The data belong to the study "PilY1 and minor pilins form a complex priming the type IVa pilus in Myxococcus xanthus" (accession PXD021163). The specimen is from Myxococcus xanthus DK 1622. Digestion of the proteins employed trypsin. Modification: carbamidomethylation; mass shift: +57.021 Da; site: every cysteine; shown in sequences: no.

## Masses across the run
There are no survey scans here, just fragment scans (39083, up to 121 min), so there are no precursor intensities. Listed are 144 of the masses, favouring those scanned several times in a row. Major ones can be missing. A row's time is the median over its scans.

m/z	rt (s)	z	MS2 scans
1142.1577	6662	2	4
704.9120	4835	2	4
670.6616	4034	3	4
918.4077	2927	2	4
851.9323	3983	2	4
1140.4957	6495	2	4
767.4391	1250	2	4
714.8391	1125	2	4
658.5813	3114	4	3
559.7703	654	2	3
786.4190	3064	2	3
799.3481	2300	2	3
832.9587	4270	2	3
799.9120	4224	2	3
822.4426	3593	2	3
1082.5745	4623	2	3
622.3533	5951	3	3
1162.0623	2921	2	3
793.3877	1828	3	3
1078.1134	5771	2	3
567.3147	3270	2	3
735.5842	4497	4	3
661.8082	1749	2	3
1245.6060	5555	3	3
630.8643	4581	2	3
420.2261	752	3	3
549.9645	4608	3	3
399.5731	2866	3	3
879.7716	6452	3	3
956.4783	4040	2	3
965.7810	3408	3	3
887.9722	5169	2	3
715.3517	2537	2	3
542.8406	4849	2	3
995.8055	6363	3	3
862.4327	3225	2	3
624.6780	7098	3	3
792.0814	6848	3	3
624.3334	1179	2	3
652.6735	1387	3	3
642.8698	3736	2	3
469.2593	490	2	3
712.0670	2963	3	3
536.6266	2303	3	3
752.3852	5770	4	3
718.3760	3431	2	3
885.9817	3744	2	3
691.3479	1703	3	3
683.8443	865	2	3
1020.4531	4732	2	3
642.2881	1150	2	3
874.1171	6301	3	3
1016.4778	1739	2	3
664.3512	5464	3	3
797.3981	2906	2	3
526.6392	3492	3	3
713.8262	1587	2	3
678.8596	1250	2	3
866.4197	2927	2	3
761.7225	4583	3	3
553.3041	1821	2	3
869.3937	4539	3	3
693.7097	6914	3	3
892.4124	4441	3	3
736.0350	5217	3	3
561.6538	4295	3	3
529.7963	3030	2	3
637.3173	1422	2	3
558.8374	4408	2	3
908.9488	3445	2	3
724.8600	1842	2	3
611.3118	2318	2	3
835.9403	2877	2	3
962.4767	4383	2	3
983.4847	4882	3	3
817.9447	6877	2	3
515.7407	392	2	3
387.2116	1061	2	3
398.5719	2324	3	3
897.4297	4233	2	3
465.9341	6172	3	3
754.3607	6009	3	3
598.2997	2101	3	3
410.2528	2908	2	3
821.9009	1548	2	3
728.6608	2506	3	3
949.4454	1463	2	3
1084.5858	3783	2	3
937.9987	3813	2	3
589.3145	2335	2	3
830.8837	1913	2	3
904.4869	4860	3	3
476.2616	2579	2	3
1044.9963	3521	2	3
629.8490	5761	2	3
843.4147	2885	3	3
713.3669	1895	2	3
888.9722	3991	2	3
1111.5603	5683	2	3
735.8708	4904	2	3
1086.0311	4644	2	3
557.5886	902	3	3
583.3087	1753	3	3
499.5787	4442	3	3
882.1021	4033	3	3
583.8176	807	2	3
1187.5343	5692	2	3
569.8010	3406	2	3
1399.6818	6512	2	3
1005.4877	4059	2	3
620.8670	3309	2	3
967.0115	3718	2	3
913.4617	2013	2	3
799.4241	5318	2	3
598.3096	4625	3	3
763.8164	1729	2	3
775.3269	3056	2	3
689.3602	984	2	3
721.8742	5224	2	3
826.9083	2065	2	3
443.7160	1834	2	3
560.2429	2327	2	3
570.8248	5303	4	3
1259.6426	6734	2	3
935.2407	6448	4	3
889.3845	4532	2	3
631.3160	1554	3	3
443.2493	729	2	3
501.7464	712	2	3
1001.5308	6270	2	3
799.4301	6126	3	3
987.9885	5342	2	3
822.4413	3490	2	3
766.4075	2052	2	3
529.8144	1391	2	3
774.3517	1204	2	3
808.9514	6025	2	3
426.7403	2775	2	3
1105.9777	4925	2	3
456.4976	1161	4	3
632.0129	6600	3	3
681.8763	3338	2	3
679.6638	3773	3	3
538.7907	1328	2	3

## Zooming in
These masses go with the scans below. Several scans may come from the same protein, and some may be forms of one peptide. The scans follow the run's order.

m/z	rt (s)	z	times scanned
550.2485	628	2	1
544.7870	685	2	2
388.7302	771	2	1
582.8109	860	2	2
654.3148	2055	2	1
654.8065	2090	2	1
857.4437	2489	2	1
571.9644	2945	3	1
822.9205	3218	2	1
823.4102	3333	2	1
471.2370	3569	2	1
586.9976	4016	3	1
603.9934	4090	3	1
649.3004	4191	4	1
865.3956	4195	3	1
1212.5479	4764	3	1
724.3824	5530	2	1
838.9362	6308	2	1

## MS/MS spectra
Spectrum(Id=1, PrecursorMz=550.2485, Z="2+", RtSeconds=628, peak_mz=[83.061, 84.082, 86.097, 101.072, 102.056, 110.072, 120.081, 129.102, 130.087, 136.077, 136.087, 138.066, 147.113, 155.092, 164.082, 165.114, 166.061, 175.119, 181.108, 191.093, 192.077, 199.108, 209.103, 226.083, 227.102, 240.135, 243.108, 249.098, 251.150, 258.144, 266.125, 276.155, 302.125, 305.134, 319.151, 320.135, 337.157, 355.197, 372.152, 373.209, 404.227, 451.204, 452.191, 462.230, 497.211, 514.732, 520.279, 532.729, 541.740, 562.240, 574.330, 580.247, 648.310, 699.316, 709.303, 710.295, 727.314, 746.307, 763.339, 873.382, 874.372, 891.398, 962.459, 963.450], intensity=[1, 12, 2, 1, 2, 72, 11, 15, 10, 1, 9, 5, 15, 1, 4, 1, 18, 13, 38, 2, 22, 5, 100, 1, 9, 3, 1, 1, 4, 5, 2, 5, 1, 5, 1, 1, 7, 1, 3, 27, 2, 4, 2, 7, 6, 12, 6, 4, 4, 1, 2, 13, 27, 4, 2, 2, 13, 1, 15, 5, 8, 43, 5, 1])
What each peak is: {"175.12": "y1", "462.23": "y4", "648.31": "y5", "763.34": "y6", "891.40": "y7", "514.73": "y8^2", "209.10": "b2", "337.16": "b3", "452.19": "b4", "746.31": "y6-NH3", "873.38": "y7-H2O", "874.37": "y7-NH3", "191.09": "b2-H2O", "319.15": "b3-H2O", "320.14": "b3-NH3", "181.11": "a2", "541.74": "precursor-NH3^2", "266.13": "int. HQ", "101.07": "immonium Q", "102.06": "immonium E", "110.07": "immonium H"}
Matches:
1. AHQDWGTER (0.99)
Source protein: Acetyltransferase, GNAT family (MXAN_4161, Q1D4T7)
Likely co-fragmented peptide: HANQEFPEK (2+), giving y1 147.11, y2 276.16, y3 373.21, b4 451.20, y4 520.28, b5 580.25, b6 727.31, y8 962.46

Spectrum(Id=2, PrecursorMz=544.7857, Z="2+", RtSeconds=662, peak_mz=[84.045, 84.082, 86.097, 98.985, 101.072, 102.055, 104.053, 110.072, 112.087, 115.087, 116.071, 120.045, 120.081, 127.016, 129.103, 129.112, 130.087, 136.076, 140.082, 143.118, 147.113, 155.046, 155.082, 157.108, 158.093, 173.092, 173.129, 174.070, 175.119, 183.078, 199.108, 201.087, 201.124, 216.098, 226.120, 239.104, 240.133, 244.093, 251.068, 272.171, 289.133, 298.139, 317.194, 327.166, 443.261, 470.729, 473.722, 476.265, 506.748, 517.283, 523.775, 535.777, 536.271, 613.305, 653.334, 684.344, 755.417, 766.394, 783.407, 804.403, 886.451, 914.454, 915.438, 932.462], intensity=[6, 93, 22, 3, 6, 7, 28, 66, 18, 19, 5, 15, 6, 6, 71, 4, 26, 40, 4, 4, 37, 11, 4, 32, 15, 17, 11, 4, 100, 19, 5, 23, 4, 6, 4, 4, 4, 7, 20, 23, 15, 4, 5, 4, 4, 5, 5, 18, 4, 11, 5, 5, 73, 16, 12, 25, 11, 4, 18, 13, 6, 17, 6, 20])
What each peak is: {"175.12": "y1", "476.27": "y4", "804.40": "y8", "932.46": "y9", "613.31": "b6", "684.34": "b7", "783.41": "b8", "914.45": "b9", "157.11": "y1-H2O", "158.09": "y1-NH3", "289.13": "y2-NH3", "915.44": "y9-NH3", "129.11": "a1", "755.42": "a8", "886.45": "a9", "535.78": "precursor-H2O^2", "536.27": "precursor-NH3^2", "84.05": "immonium E-H2O", "101.07": "immonium Q", "102.06": "immonium E", "104.05": "immonium M", "112.09": "immonium R-NH3"}
Matches:
1. RQGAAEAVMR (0.99)
Source protein: Acetyltransferase, GNAT family (MXAN_4161, Q1D4T7)

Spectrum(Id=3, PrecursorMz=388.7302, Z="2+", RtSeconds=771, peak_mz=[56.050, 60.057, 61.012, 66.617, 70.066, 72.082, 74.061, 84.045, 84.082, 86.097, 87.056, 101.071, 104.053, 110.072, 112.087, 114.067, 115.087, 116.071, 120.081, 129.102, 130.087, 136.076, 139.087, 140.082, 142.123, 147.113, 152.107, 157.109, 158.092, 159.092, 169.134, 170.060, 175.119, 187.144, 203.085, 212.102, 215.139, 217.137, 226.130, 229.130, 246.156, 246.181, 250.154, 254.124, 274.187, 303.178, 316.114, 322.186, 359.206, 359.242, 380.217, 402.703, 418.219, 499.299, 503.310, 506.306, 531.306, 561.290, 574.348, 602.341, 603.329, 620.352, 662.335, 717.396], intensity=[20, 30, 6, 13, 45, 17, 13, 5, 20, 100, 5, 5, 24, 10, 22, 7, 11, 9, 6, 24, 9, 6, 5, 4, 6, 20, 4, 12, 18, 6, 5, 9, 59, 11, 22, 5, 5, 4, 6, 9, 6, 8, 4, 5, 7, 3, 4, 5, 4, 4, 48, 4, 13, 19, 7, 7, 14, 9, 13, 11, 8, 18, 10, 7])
What each peak is: {"175.12": "y1", "246.16": "y2", "359.24": "y3", "506.31": "y4", "620.35": "y6", "418.22": "b4", "531.31": "b5", "602.34": "b6", "157.11": "y1-H2O", "158.09": "y1-NH3", "229.13": "y2-NH3", "603.33": "y6-NH3", "254.12": "b3-NH3", "503.31": "a5", "574.35": "a6", "380.22": "precursor-NH3^2", "86.10": "immonium L/I", "112.09": "immonium R-NH3", "120.08": "immonium F"}
Matches:
1. RGGFLAR (0.99)
Source protein: histidine kinase (HNV28_21430, A0A7Y4IKM0)

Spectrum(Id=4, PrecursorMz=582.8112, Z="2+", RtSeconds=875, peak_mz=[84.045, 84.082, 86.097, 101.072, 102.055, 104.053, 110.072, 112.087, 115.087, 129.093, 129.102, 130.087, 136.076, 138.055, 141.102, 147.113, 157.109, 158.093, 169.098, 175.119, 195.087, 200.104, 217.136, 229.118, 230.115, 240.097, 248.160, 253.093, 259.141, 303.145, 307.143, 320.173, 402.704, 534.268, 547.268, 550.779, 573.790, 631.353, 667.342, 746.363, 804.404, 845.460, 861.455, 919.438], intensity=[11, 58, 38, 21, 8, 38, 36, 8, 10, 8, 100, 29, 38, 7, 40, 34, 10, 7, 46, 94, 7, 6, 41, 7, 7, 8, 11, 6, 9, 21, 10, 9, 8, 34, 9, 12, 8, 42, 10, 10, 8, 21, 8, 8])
What each peak is: {"175.12": "y1", "631.35": "y5", "845.46": "y7", "320.17": "b2", "534.27": "b4", "157.11": "y1-H2O", "158.09": "y1-NH3", "259.14": "y2-NH3", "303.15": "b2-NH3", "84.05": "immonium Q-NH3", "101.07": "immonium Q", "112.09": "immonium R-NH3", "136.08": "immonium Y"}
Matches:
1. YRVDQVQTR (0.50)
Source protein: Radical SAM domain protein (MXAN_4145, Q1D4V3), if the peptide is right

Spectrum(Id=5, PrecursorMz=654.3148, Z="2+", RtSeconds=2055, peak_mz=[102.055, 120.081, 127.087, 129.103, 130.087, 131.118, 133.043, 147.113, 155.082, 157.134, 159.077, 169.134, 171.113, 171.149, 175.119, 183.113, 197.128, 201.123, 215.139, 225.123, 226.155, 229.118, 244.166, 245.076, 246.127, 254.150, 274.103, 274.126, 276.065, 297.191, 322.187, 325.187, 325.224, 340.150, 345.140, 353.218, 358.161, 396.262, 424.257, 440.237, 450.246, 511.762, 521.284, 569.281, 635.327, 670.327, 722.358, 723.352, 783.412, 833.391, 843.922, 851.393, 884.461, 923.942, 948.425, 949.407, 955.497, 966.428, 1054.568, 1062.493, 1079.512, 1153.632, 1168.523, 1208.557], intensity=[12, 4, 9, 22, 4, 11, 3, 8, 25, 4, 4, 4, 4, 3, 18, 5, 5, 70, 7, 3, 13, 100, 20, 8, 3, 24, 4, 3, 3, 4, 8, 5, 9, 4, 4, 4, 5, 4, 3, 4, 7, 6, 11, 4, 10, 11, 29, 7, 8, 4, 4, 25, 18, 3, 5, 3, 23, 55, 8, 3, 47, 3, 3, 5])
What each peak is: {"175.12": "y1", "322.19": "y2", "450.25": "y3", "521.28": "y4", "635.33": "y5", "722.36": "y6", "851.39": "y7", "966.43": "y8", "1079.51": "y9", "1208.56": "y10", "229.12": "b2", "833.39": "y7-H2O", "948.43": "y8-H2O", "949.41": "y8-NH3", "1062.49": "y9-NH3", "201.12": "a2", "245.08": "int. DE", "340.15": "int. EID-H2O", "358.16": "int. EID", "102.06": "immonium E", "120.08": "immonium F"}
Matches:
1. VEIDESNAQFR (0.99)
Source protein: Acetyltransferase, GNAT family (MXAN_4161, Q1D4T7)
Likely co-fragmented peptide: GPVVATLTEAGHR (2+), giving b2 155.08, b3 254.15, b4 353.22, b5 424.26, y4 440.24, y5 569.28, y6 670.33, y7 783.41, y8 884.46, y9 955.50, y10 1054.57, y11 1153.63

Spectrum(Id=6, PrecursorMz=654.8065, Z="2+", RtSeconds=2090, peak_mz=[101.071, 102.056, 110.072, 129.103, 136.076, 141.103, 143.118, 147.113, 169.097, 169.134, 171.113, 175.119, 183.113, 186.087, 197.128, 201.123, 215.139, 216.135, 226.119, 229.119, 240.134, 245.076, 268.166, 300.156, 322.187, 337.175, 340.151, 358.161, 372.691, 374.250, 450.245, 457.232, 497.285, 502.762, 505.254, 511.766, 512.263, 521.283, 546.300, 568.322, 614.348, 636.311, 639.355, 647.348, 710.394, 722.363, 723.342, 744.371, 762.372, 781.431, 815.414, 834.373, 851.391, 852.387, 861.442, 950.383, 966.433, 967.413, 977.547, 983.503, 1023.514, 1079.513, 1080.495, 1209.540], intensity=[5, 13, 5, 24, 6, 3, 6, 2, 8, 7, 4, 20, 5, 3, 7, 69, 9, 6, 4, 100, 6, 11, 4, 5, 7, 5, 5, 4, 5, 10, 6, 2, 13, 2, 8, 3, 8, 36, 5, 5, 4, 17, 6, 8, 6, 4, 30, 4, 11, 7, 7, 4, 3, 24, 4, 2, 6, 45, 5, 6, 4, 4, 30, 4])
Compared with scan 5, the neutral mass is about 0.98 Da heavier. The peaks in common include that scan's b2, y1, y2, y3 and y4. Shifted by that mass: that scan's y5 to 636.31, y6 to 723.34, y7 to 852.39, y8 to 967.41, y9 to 1080.50.
What each peak is: {"175.12": "y1", "322.19": "y2", "450.25": "y3", "521.28": "y4", "636.31": "y5", "723.34": "y6", "852.39": "y7", "967.41": "y8", "1080.50": "y9", "1209.54": "y10", "229.12": "b2", "457.23": "b4", "834.37": "y7-H2O", "950.38": "y8-NH3", "201.12": "a2", "245.08": "int. DE", "340.15": "int. EID-H2O", "358.16": "int. EID", "101.07": "immonium Q", "102.06": "immonium E"}
Matches:
1. VEIDESN[Deamidated]AQFR (0.99)
Source protein: Acetyltransferase, GNAT family (MXAN_4161, Q1D4T7)

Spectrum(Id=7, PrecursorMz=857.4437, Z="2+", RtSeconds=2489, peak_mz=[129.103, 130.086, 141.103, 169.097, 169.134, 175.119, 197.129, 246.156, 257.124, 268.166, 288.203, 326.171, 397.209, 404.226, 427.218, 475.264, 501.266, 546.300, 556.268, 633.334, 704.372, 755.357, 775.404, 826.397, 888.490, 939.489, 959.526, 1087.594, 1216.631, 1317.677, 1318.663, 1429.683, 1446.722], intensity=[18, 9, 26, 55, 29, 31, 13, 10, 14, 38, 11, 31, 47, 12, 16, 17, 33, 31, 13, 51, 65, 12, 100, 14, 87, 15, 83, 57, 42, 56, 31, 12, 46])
What each peak is: {"175.12": "y1", "246.16": "y2", "404.23": "y4", "475.26": "y5", "546.30": "y6", "633.33": "y7", "704.37": "y8", "775.40": "y9", "888.49": "y10", "959.53": "y11", "1087.59": "y12", "1216.63": "y13", "1317.68": "y14", "1446.72": "y15", "169.10": "b2", "268.17": "b3", "397.21": "b4", "755.36": "b7", "826.40": "b8", "939.49": "b9", "1429.68": "y15-NH3", "141.10": "a2", "169.13": "int. PV-CO", "197.13": "int. PV", "326.17": "int. PVE", "427.22": "int. PVET"}
Matches:
1. APVETEQALAASAASAAR (0.99)
Source protein: Acetyltransferase, GNAT family (MXAN_4161, Q1D4T7)

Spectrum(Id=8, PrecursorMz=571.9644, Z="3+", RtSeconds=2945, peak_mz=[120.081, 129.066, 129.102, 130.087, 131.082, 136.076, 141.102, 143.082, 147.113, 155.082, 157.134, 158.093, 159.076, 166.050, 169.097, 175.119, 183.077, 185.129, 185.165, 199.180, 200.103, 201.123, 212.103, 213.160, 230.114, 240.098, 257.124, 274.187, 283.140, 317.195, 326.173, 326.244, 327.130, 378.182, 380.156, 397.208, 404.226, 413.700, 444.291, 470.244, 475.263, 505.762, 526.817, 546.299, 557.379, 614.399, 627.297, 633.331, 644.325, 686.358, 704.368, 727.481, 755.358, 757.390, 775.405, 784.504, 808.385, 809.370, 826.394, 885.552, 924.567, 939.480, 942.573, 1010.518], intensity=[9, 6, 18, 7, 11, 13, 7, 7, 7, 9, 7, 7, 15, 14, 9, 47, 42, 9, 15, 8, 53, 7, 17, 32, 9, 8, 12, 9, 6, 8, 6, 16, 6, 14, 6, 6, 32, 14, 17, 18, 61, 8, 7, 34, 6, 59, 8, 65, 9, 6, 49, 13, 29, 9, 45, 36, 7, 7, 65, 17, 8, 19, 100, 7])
Same neutral mass as scan 7, at another charge, but 8 min later. Shared peaks include scan 7's b9, y1, y4, y5, y6, y7, y8 and y9.
What each peak is: {"175.12": "y1", "317.20": "y3", "404.23": "y4", "475.26": "y5", "546.30": "y6", "633.33": "y7", "704.37": "y8", "775.41": "y9", "169.10": "b2", "397.21": "b4", "627.30": "b6", "755.36": "b7", "826.39": "b8", "939.48": "b9", "1010.52": "b10", "158.09": "y1-NH3", "686.36": "y8-H2O", "757.39": "y9-H2O", "808.39": "b8-H2O", "809.37": "b8-NH3", "141.10": "a2", "131.08": "int. AS-CO", "143.08": "int. AA", "157.13": "int. AL-CO", "159.08": "int. AS", "185.13": "int. AL", "212.10": "int. AAS-H2O", "230.11": "int. AAS", "326.17": "int. PVE"}
Matches:
1. APVETEQALAASAASAAR (0.99)
Source protein: Acetyltransferase, GNAT family (MXAN_4161, Q1D4T7)
Likely co-fragmented peptide: AQGTGLGLAVVR (2+), giving b2 200.10, b3 257.12, y2 274.19, y4 444.29, y5 557.38, y6 614.40, y7 727.48, y8 784.50, y9 885.55, y10 942.57

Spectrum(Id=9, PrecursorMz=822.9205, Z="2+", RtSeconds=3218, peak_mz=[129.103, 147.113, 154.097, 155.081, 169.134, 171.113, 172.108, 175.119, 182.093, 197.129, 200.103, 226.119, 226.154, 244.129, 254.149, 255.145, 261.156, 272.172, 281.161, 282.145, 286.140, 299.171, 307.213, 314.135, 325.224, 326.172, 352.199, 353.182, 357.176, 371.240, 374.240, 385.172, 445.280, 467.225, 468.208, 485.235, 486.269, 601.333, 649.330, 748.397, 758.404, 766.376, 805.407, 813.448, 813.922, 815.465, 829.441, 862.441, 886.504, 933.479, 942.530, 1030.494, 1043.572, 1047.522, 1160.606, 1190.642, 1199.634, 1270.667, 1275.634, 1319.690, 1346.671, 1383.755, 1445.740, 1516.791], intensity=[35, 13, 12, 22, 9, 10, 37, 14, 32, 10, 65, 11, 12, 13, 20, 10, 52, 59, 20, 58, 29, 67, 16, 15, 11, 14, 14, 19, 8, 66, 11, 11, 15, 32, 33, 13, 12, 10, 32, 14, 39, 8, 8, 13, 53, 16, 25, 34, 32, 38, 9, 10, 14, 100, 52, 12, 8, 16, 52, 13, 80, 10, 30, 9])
What each peak is: {"175.12": "y1", "272.17": "y2", "371.24": "y3", "486.27": "y4", "649.33": "y5", "748.40": "y6", "862.44": "y7", "933.48": "y8", "1047.52": "y9", "1160.61": "y10", "1275.63": "y11", "1346.67": "y12", "1445.74": "y13", "200.10": "b2", "299.17": "b3", "485.24": "b5", "255.15": "y2-NH3", "1030.49": "y9-NH3", "182.09": "b2-H2O", "281.16": "b3-H2O", "282.15": "b3-NH3", "352.20": "b4-H2O", "353.18": "b4-NH3", "467.23": "b5-H2O", "468.21": "b5-NH3", "766.38": "b8-NH3", "172.11": "a2", "813.92": "precursor-H2O^2", "169.13": "int. VP-CO", "171.11": "int. AV", "197.13": "int. VP", "286.14": "int. VAD", "357.18": "int. AVAD"}
Matches:
1. QAVADINANVYDVPR (0.99)
Source protein: Acetyltransferase, GNAT family (MXAN_4161, Q1D4T7)
Likely co-fragmented peptide: KPVEFTIAPTDAINK (2+), giving y1 147.11, b2 226.15, y2 261.16, b3 325.22, y3 374.24, y4 445.28, b5 601.33, y7 758.40, b7 815.47, y8 829.44, b8 886.50, y9 942.53, y10 1043.57, y11 1190.64, b11 1199.63, b12 1270.67, y12 1319.69, b13 1383.76

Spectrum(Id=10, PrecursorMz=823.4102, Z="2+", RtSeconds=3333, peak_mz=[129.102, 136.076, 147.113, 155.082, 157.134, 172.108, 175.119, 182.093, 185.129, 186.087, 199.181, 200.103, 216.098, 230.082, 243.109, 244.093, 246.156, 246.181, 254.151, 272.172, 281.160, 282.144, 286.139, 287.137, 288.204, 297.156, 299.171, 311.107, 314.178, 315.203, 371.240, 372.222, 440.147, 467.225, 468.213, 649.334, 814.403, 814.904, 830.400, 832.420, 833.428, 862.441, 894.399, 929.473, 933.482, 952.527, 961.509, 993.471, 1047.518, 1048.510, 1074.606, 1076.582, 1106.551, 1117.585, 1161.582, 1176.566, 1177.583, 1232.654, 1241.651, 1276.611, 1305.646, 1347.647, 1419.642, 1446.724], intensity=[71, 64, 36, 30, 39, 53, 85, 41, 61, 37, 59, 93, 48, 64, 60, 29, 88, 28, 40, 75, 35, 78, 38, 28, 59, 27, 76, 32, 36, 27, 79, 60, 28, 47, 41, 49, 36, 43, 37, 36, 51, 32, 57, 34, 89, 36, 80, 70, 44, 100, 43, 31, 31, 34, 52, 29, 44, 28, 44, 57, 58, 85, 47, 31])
Relative to scan 9, the neutral mass is about 0.98 Da heavier. The peaks in common include that scan's b2, b3, y1, y2, y3, y5, y7 and y8. Moved by the same mass: scan 9's y9 to 1048.51, y10 to 1161.58, y11 to 1276.61, y12 to 1347.65, y13 to 1446.72.
What each peak is: {"175.12": "y1", "272.17": "y2", "371.24": "y3", "649.33": "y5", "862.44": "y7", "933.48": "y8", "1048.51": "y9", "1161.58": "y10", "1276.61": "y11", "1347.65": "y12", "1446.72": "y13", "200.10": "b2", "299.17": "b3", "182.09": "b2-H2O", "281.16": "b3-H2O", "282.14": "b3-NH3", "467.23": "b5-H2O", "468.21": "b5-NH3", "172.11": "a2", "814.40": "precursor-H2O^2", "814.90": "precursor-NH3^2", "186.09": "int. AN", "286.14": "int. VAD", "136.08": "immonium Y"}
Matches:
1. QAVADIN[Deamidated]ANVYDVPR (0.98)
Source protein: Acetyltransferase, GNAT family (MXAN_4161, Q1D4T7)

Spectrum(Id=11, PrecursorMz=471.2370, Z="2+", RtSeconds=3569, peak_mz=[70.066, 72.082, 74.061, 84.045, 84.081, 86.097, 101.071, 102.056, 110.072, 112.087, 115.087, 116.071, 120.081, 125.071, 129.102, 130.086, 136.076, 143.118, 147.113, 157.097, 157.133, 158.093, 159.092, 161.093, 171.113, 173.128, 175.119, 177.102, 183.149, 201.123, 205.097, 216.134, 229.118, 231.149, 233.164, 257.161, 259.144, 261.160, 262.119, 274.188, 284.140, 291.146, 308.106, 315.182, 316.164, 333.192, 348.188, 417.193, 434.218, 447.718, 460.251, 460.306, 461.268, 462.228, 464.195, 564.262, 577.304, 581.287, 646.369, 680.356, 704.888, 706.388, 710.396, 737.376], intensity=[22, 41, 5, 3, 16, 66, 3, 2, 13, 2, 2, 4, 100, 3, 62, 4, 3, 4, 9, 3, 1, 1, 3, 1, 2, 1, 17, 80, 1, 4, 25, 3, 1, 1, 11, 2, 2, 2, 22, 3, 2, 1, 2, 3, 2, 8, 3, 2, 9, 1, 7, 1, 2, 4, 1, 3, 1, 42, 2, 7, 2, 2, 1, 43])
What each peak is: {"175.12": "y1", "274.19": "y2", "434.22": "y3", "581.29": "y4", "291.15": "y4^2", "680.36": "y5", "737.38": "y6", "205.10": "b2", "262.12": "b3", "158.09": "y1-NH3", "257.16": "y2-NH3", "417.19": "y3-NH3", "564.26": "y4-NH3", "177.10": "a2", "462.23": "precursor-H2O^2", "129.10": "int. GV-CO", "157.10": "int. GV", "308.11": "int. FC", "464.20": "int. GVFC", "72.08": "immonium V", "112.09": "immonium R-NH3", "120.08": "immonium F"}
Matches:
1. GFGVFCVR (0.99)
Source protein: Integration host factor, beta subunit (ihfB, Q1D6M8)

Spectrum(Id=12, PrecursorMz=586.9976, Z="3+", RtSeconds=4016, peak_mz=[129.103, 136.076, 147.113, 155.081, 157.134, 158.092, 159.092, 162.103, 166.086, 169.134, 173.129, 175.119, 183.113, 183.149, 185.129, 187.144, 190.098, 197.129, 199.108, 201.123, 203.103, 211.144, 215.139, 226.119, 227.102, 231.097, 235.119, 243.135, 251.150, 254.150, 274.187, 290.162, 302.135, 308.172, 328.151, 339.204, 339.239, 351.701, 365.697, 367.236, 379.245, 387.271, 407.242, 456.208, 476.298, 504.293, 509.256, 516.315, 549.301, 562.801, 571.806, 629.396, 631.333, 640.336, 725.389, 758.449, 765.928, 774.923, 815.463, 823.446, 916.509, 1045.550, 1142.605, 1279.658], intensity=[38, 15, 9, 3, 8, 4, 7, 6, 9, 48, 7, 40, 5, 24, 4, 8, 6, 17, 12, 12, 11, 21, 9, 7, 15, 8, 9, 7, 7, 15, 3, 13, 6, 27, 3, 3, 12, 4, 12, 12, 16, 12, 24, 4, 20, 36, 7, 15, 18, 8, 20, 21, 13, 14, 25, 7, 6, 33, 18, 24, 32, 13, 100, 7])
What each peak is: {"175.12": "y1", "274.19": "y2", "387.27": "y3", "516.32": "y4", "629.40": "y5", "815.46": "y7", "916.51": "y8", "1045.55": "y9", "1142.61": "y10", "571.81": "y10^2", "1279.66": "y11", "640.34": "y11^2", "725.39": "y13^2", "774.92": "y14^2", "823.45": "y15^2", "549.30": "y15^3", "211.14": "b2", "367.24": "b4", "158.09": "y1-NH3", "562.80": "y10-H2O^2", "631.33": "y11-H2O^2", "183.15": "a2", "339.24": "a4", "169.13": "int. PV-CO", "197.13": "int. PV", "199.11": "int. PE-CO", "203.10": "int. ET-CO", "215.14": "int. EL-CO", "227.10": "int. PE", "231.10": "int. ET", "235.12": "int. HP", "243.14": "int. EL", "251.15": "int. LH", "254.15": "int. PVG", "308.17": "int. GLH", "328.15": "int. PET", "407.24": "int. VGLH", "504.29": "int. PVGLH"}
Matches:
1. LPVGLHPETGELELVR (0.99)
Source protein: Radical SAM domain protein (MXAN_4145, Q1D4V3)

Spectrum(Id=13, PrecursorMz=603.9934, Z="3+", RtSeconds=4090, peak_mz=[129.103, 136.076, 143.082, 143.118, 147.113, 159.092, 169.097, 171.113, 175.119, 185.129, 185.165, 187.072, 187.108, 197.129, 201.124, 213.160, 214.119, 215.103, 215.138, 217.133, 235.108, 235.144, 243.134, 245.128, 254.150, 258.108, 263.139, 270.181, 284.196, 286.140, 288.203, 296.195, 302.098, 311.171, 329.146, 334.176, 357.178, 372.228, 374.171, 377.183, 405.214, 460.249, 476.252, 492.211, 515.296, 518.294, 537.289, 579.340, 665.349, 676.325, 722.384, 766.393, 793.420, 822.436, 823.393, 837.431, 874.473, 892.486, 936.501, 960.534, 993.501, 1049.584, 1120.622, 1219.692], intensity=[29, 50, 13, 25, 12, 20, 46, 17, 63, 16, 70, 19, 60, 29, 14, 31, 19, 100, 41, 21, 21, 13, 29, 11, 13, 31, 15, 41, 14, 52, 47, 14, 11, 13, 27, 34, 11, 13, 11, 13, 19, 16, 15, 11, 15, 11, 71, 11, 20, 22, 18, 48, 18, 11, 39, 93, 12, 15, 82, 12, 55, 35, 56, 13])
What each peak is: {"175.12": "y1", "537.29": "y4", "665.35": "y5", "766.39": "y6", "837.43": "y7", "936.50": "y8", "1049.58": "y9", "1120.62": "y10", "1219.69": "y11", "215.10": "b2", "286.14": "b3", "357.18": "b4", "874.47": "b9", "187.11": "a2", "143.08": "int. AA", "143.12": "int. VA-CO", "171.11": "int. VA", "185.13": "int. AL", "185.17": "int. LV-CO", "187.07": "int. DA", "213.16": "int. LV", "214.12": "int. AAA", "235.11": "int. AY", "235.14": "int. YV-CO", "258.11": "int. DAA", "263.14": "int. YV", "284.20": "int. VAL", "329.15": "int. DAAA", "334.18": "int. AYV", "377.18": "int. AAAY", "405.21": "int. AAYV", "136.08": "immonium Y"}
Matches:
1. VDAAAYVALVATQPQHR (0.99)
Source protein: Acetyltransferase, GNAT family (MXAN_4161, Q1D4T7)

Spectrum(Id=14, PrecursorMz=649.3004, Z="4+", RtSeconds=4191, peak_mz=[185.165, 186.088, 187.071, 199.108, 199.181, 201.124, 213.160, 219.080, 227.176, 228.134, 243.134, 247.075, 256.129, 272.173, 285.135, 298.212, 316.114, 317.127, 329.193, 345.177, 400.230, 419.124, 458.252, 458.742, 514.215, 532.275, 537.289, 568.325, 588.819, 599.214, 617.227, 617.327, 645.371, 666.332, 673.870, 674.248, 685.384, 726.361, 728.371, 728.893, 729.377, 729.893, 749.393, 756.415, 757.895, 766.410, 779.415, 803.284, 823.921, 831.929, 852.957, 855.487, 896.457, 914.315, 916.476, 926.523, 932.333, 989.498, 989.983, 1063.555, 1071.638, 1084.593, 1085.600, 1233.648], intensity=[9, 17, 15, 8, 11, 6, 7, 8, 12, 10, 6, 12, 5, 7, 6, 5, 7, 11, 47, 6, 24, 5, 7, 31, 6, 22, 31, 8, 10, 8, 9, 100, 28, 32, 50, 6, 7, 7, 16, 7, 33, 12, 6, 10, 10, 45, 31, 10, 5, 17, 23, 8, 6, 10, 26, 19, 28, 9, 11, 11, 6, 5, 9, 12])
What each peak is: {"329.19": "y3", "400.23": "y4", "537.29": "y5", "666.33": "y6", "779.42": "y7", "916.48": "y8", "458.74": "y8^2", "1063.56": "y9", "532.28": "y9^2", "588.82": "y10^2", "1233.65": "y11", "617.33": "y11^2", "673.87": "y12^2", "766.41": "y14^2", "831.93": "y15^2", "896.46": "y16^2", "247.08": "b2", "419.12": "b4", "617.23": "b6", "674.25": "b7", "803.28": "b8", "932.33": "b9", "728.89": "y13-H2O^2", "757.90": "y14-NH3^2", "599.21": "b6-H2O", "914.32": "b9-H2O", "219.08": "a2", "186.09": "int. GQ", "187.07": "int. GE", "199.11": "int. PT", "243.13": "int. LE", "256.13": "int. GPT", "285.14": "int. FH", "316.11": "int. GEE", "317.13": "int. MGQ", "514.22": "int. PTGEE"}
Matches:
1. MDDGPTGEEMGQIGLFHLEHAPGR (0.99)
Source protein: Radical SAM domain protein (MXAN_4145, Q1D4V3)

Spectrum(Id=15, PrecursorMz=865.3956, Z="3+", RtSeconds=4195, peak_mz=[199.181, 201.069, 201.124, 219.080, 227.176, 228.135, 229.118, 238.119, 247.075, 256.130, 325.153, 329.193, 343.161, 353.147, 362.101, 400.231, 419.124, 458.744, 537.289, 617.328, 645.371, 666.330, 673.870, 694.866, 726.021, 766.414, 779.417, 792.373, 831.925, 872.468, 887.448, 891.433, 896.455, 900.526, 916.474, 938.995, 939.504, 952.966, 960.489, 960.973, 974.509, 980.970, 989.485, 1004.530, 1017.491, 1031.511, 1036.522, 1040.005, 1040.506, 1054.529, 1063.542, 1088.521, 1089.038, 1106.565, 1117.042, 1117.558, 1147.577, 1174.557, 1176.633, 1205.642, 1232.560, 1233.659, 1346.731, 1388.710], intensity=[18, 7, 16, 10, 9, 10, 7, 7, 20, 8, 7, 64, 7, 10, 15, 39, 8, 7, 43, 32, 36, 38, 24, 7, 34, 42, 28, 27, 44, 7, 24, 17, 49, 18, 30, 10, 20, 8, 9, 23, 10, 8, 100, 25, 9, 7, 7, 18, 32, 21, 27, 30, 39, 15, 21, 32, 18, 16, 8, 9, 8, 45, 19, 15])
Same neutral mass as scan 14, in a different charge state and at about the same time. Recurring here: scan 14's y8^2, y9, y11, y11^2, y12^2, y14^2, y15^2 and y16^2.
What each peak is: {"329.19": "y3", "400.23": "y4", "537.29": "y5", "666.33": "y6", "779.42": "y7", "916.47": "y8", "458.74": "y8^2", "1063.54": "y9", "1176.63": "y10", "1233.66": "y11", "617.33": "y11^2", "1346.73": "y12", "673.87": "y12^2", "766.41": "y14^2", "831.93": "y15^2", "896.46": "y16^2", "960.97": "y17^2", "989.49": "y18^2", "1040.01": "y19^2", "1117.04": "y21^2", "1174.56": "y22^2", "247.08": "b2", "362.10": "b3", "419.12": "b4", "325.15": "y6-NH3^2", "887.45": "y16-H2O^2", "980.97": "y18-NH3^2", "219.08": "a2", "238.12": "int. GPT-H2O", "256.13": "int. GPT", "1040.51": "y19^2+i"}
Matches:
1. MDDGPTGEEMGQIGLFHLEHAPGR (0.99)
Source protein: Radical SAM domain protein (MXAN_4145, Q1D4V3)

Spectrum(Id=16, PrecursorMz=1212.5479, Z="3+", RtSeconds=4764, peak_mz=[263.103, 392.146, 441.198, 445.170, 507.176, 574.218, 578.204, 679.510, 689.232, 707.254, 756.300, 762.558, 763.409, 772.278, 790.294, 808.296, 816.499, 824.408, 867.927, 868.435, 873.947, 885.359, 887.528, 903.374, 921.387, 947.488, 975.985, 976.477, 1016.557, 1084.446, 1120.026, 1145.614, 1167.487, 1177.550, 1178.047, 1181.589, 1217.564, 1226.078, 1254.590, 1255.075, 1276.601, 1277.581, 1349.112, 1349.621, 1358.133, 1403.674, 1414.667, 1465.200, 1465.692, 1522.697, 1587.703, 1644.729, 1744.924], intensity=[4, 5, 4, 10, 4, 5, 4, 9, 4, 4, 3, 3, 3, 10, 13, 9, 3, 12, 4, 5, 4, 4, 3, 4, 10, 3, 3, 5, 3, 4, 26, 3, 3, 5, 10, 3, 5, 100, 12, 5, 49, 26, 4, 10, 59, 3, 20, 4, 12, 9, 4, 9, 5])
What each peak is: {"816.50": "y8", "887.53": "y9", "1016.56": "y10", "1145.61": "y11", "824.41": "y15^2", "873.95": "y16^2", "947.49": "y17^2", "975.99": "y18^2", "1120.03": "y20^2", "1177.55": "y21^2", "1226.08": "y22^2", "1276.60": "y23^2", "1358.13": "y24^2", "1414.67": "y25^2", "1465.20": "y26^2", "1522.70": "y27^2", "1644.73": "y29^2", "707.25": "b6", "808.30": "b7", "921.39": "b8", "1084.45": "b9", "1217.56": "y22-NH3^2", "1349.11": "y24-H2O^2", "1349.62": "y24-NH3^2", "445.17": "b4-H2O", "574.22": "b5-H2O", "689.23": "b6-H2O", "790.29": "b7-H2O", "903.37": "b8-H2O", "1167.49": "b10-H2O", "263.10": "int. FD", "392.15": "int. FDE", "1178.05": "y21^2+i", "1465.69": "y26^2+i"}
Matches:
1. EAFDEDTLYTPDCQGFVACRDEEAAASTVVLR (0.99)
Source protein: Acetyltransferase, GNAT family (MXAN_4161, Q1D4T7)

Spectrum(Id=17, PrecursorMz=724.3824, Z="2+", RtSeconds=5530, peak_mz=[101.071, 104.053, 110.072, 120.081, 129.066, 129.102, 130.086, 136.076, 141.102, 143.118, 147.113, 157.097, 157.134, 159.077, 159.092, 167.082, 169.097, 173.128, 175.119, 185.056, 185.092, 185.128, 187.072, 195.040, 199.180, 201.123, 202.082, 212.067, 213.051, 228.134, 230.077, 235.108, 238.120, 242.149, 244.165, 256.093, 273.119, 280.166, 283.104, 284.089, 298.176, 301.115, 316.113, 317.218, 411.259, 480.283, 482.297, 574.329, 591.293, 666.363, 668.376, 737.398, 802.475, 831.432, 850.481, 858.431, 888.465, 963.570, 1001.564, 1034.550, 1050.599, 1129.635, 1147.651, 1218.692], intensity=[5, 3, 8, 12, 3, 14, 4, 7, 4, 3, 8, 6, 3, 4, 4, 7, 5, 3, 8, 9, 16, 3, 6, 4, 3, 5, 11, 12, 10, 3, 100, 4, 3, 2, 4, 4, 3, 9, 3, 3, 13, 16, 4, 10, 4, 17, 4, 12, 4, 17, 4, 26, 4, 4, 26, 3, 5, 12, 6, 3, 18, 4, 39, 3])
What each peak is: {"147.11": "y1", "317.22": "y3", "480.28": "y4", "666.36": "y5", "737.40": "y6", "850.48": "y7", "963.57": "y8", "1050.60": "y9", "1147.65": "y10", "574.33": "y10^2", "1218.69": "y11", "230.08": "b2", "301.12": "b3", "129.10": "y1-H2O", "130.09": "y1-NH3", "1129.64": "y10-H2O", "212.07": "b2-H2O", "213.05": "b2-NH3", "283.10": "b3-H2O", "284.09": "b3-NH3", "202.08": "a2", "273.12": "a3", "141.10": "int. AP-CO", "157.10": "int. PS-CO", "157.13": "int. LA-CO", "167.08": "int. PS-H2O", "169.10": "int. AP", "173.13": "int. SI-CO", "185.09": "int. PS", "185.13": "int. LA", "201.12": "int. SI", "280.17": "int. PSI-H2O", "298.18": "int. PSI", "411.26": "int. PSIL", "482.30": "int. PSILA", "668.38": "int. PSILAW", "136.08": "immonium Y", "159.09": "immonium W"}
Matches:
1. DNAPSILAWYGLK (0.99)
Source protein: Acetyltransferase, GNAT family (MXAN_4161, Q1D4T7)

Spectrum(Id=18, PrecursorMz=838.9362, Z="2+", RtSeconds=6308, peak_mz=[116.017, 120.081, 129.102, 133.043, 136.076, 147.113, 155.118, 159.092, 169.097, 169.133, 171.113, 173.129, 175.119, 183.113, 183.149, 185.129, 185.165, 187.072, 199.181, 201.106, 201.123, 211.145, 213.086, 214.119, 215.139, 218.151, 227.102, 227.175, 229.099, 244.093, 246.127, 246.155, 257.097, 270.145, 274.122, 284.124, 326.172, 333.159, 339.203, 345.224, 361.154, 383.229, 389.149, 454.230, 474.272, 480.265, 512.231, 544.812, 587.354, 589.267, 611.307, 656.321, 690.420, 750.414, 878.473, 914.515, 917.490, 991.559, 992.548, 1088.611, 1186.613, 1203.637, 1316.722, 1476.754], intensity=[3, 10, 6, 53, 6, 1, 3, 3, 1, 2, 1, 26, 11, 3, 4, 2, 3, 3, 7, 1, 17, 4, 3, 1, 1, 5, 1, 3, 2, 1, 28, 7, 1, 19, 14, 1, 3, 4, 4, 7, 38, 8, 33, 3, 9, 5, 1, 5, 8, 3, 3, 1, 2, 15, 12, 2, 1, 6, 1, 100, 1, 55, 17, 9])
What each peak is: {"175.12": "y1", "246.16": "y2", "345.22": "y3", "474.27": "y4", "587.35": "y5", "750.41": "y6", "878.47": "y7", "991.56": "y8", "1088.61": "y9", "544.81": "y9^2", "1203.64": "y10", "1316.72": "y11", "1476.75": "y12", "201.12": "b2", "361.15": "b3", "589.27": "b5", "1186.61": "y10-NH3", "183.11": "b2-H2O", "173.13": "a2", "333.16": "a3", "171.11": "int. VA", "183.15": "int. PL-CO", "211.15": "int. PL", "213.09": "int. DP", "246.13": "int. LC-CO", "274.12": "int. LC", "326.17": "int. IDP", "339.20": "int. PLQ", "389.15": "int. CID", "454.23": "int. DPLQ", "133.04": "immonium C(cam)", "136.08": "immonium Y"}
Matches:
1. SLCIDPLQYLEVAR (0.99)
Source protein: Radical SAM domain protein (MXAN_4145, Q1D4V3)

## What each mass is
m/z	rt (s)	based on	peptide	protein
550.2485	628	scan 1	AHQDWGTER	Acetyltransferase, GNAT family (Q1D4T7)
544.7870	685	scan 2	RQGAAEAVMR	Acetyltransferase, GNAT family (Q1D4T7)
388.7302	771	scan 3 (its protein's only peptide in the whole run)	RGGFLAR	histidine kinase (A0A7Y4IKM0) (rests on one peptide)
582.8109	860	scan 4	YRVDQVQTR (uncertain)	Radical SAM domain protein (Q1D4V3), if the peptide is right
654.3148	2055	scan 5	VEIDESNAQFR	Acetyltransferase, GNAT family (Q1D4T7)
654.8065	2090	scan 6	VEIDESN[Deamidated]AQFR	Acetyltransferase, GNAT family (Q1D4T7)
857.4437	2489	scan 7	APVETEQALAASAASAAR	Acetyltransferase, GNAT family (Q1D4T7)
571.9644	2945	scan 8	APVETEQALAASAASAAR	Acetyltransferase, GNAT family (Q1D4T7)
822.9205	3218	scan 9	QAVADINANVYDVPR	Acetyltransferase, GNAT family (Q1D4T7)
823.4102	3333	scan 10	QAVADIN[Deamidated]ANVYDVPR	Acetyltransferase, GNAT family (Q1D4T7)
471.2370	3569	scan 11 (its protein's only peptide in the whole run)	GFGVFCVR	ihfB (rests on one peptide)
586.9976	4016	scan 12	LPVGLHPETGELELVR	Radical SAM domain protein (Q1D4V3)
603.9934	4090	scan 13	VDAAAYVALVATQPQHR	Acetyltransferase, GNAT family (Q1D4T7)
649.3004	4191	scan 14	MDDGPTGEEMGQIGLFHLEHAPGR	Radical SAM domain protein (Q1D4V3)
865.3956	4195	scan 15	MDDGPTGEEMGQIGLFHLEHAPGR	Radical SAM domain protein (Q1D4V3)
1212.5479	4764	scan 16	EAFDEDTLYTPDCQGFVACRDEEAAASTVVLR	Acetyltransferase, GNAT family (Q1D4T7)
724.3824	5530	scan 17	DNAPSILAWYGLK	Acetyltransferase, GNAT family (Q1D4T7)
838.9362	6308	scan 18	SLCIDPLQYLEVAR	Radical SAM domain protein (Q1D4V3)

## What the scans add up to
- Scans 1, 2, 5, 6, 7, 8, 9, 10, 13, 16 and 17: 8 peptides of Acetyltransferase, GNAT family (MXAN_4161, Q1D4T7). These scans cover residues 19-29, 69-86, 110-122, 157-171, 176-234 and 240-248 of its 283 residues.
- Scans 12, 14, 15 and 18: 3 peptides of Radical SAM domain protein (MXAN_4145, Q1D4V3). These scans cover residues 71-86, 235-258 and 393-406 of its 450 residues. Scan 4 may belong here too.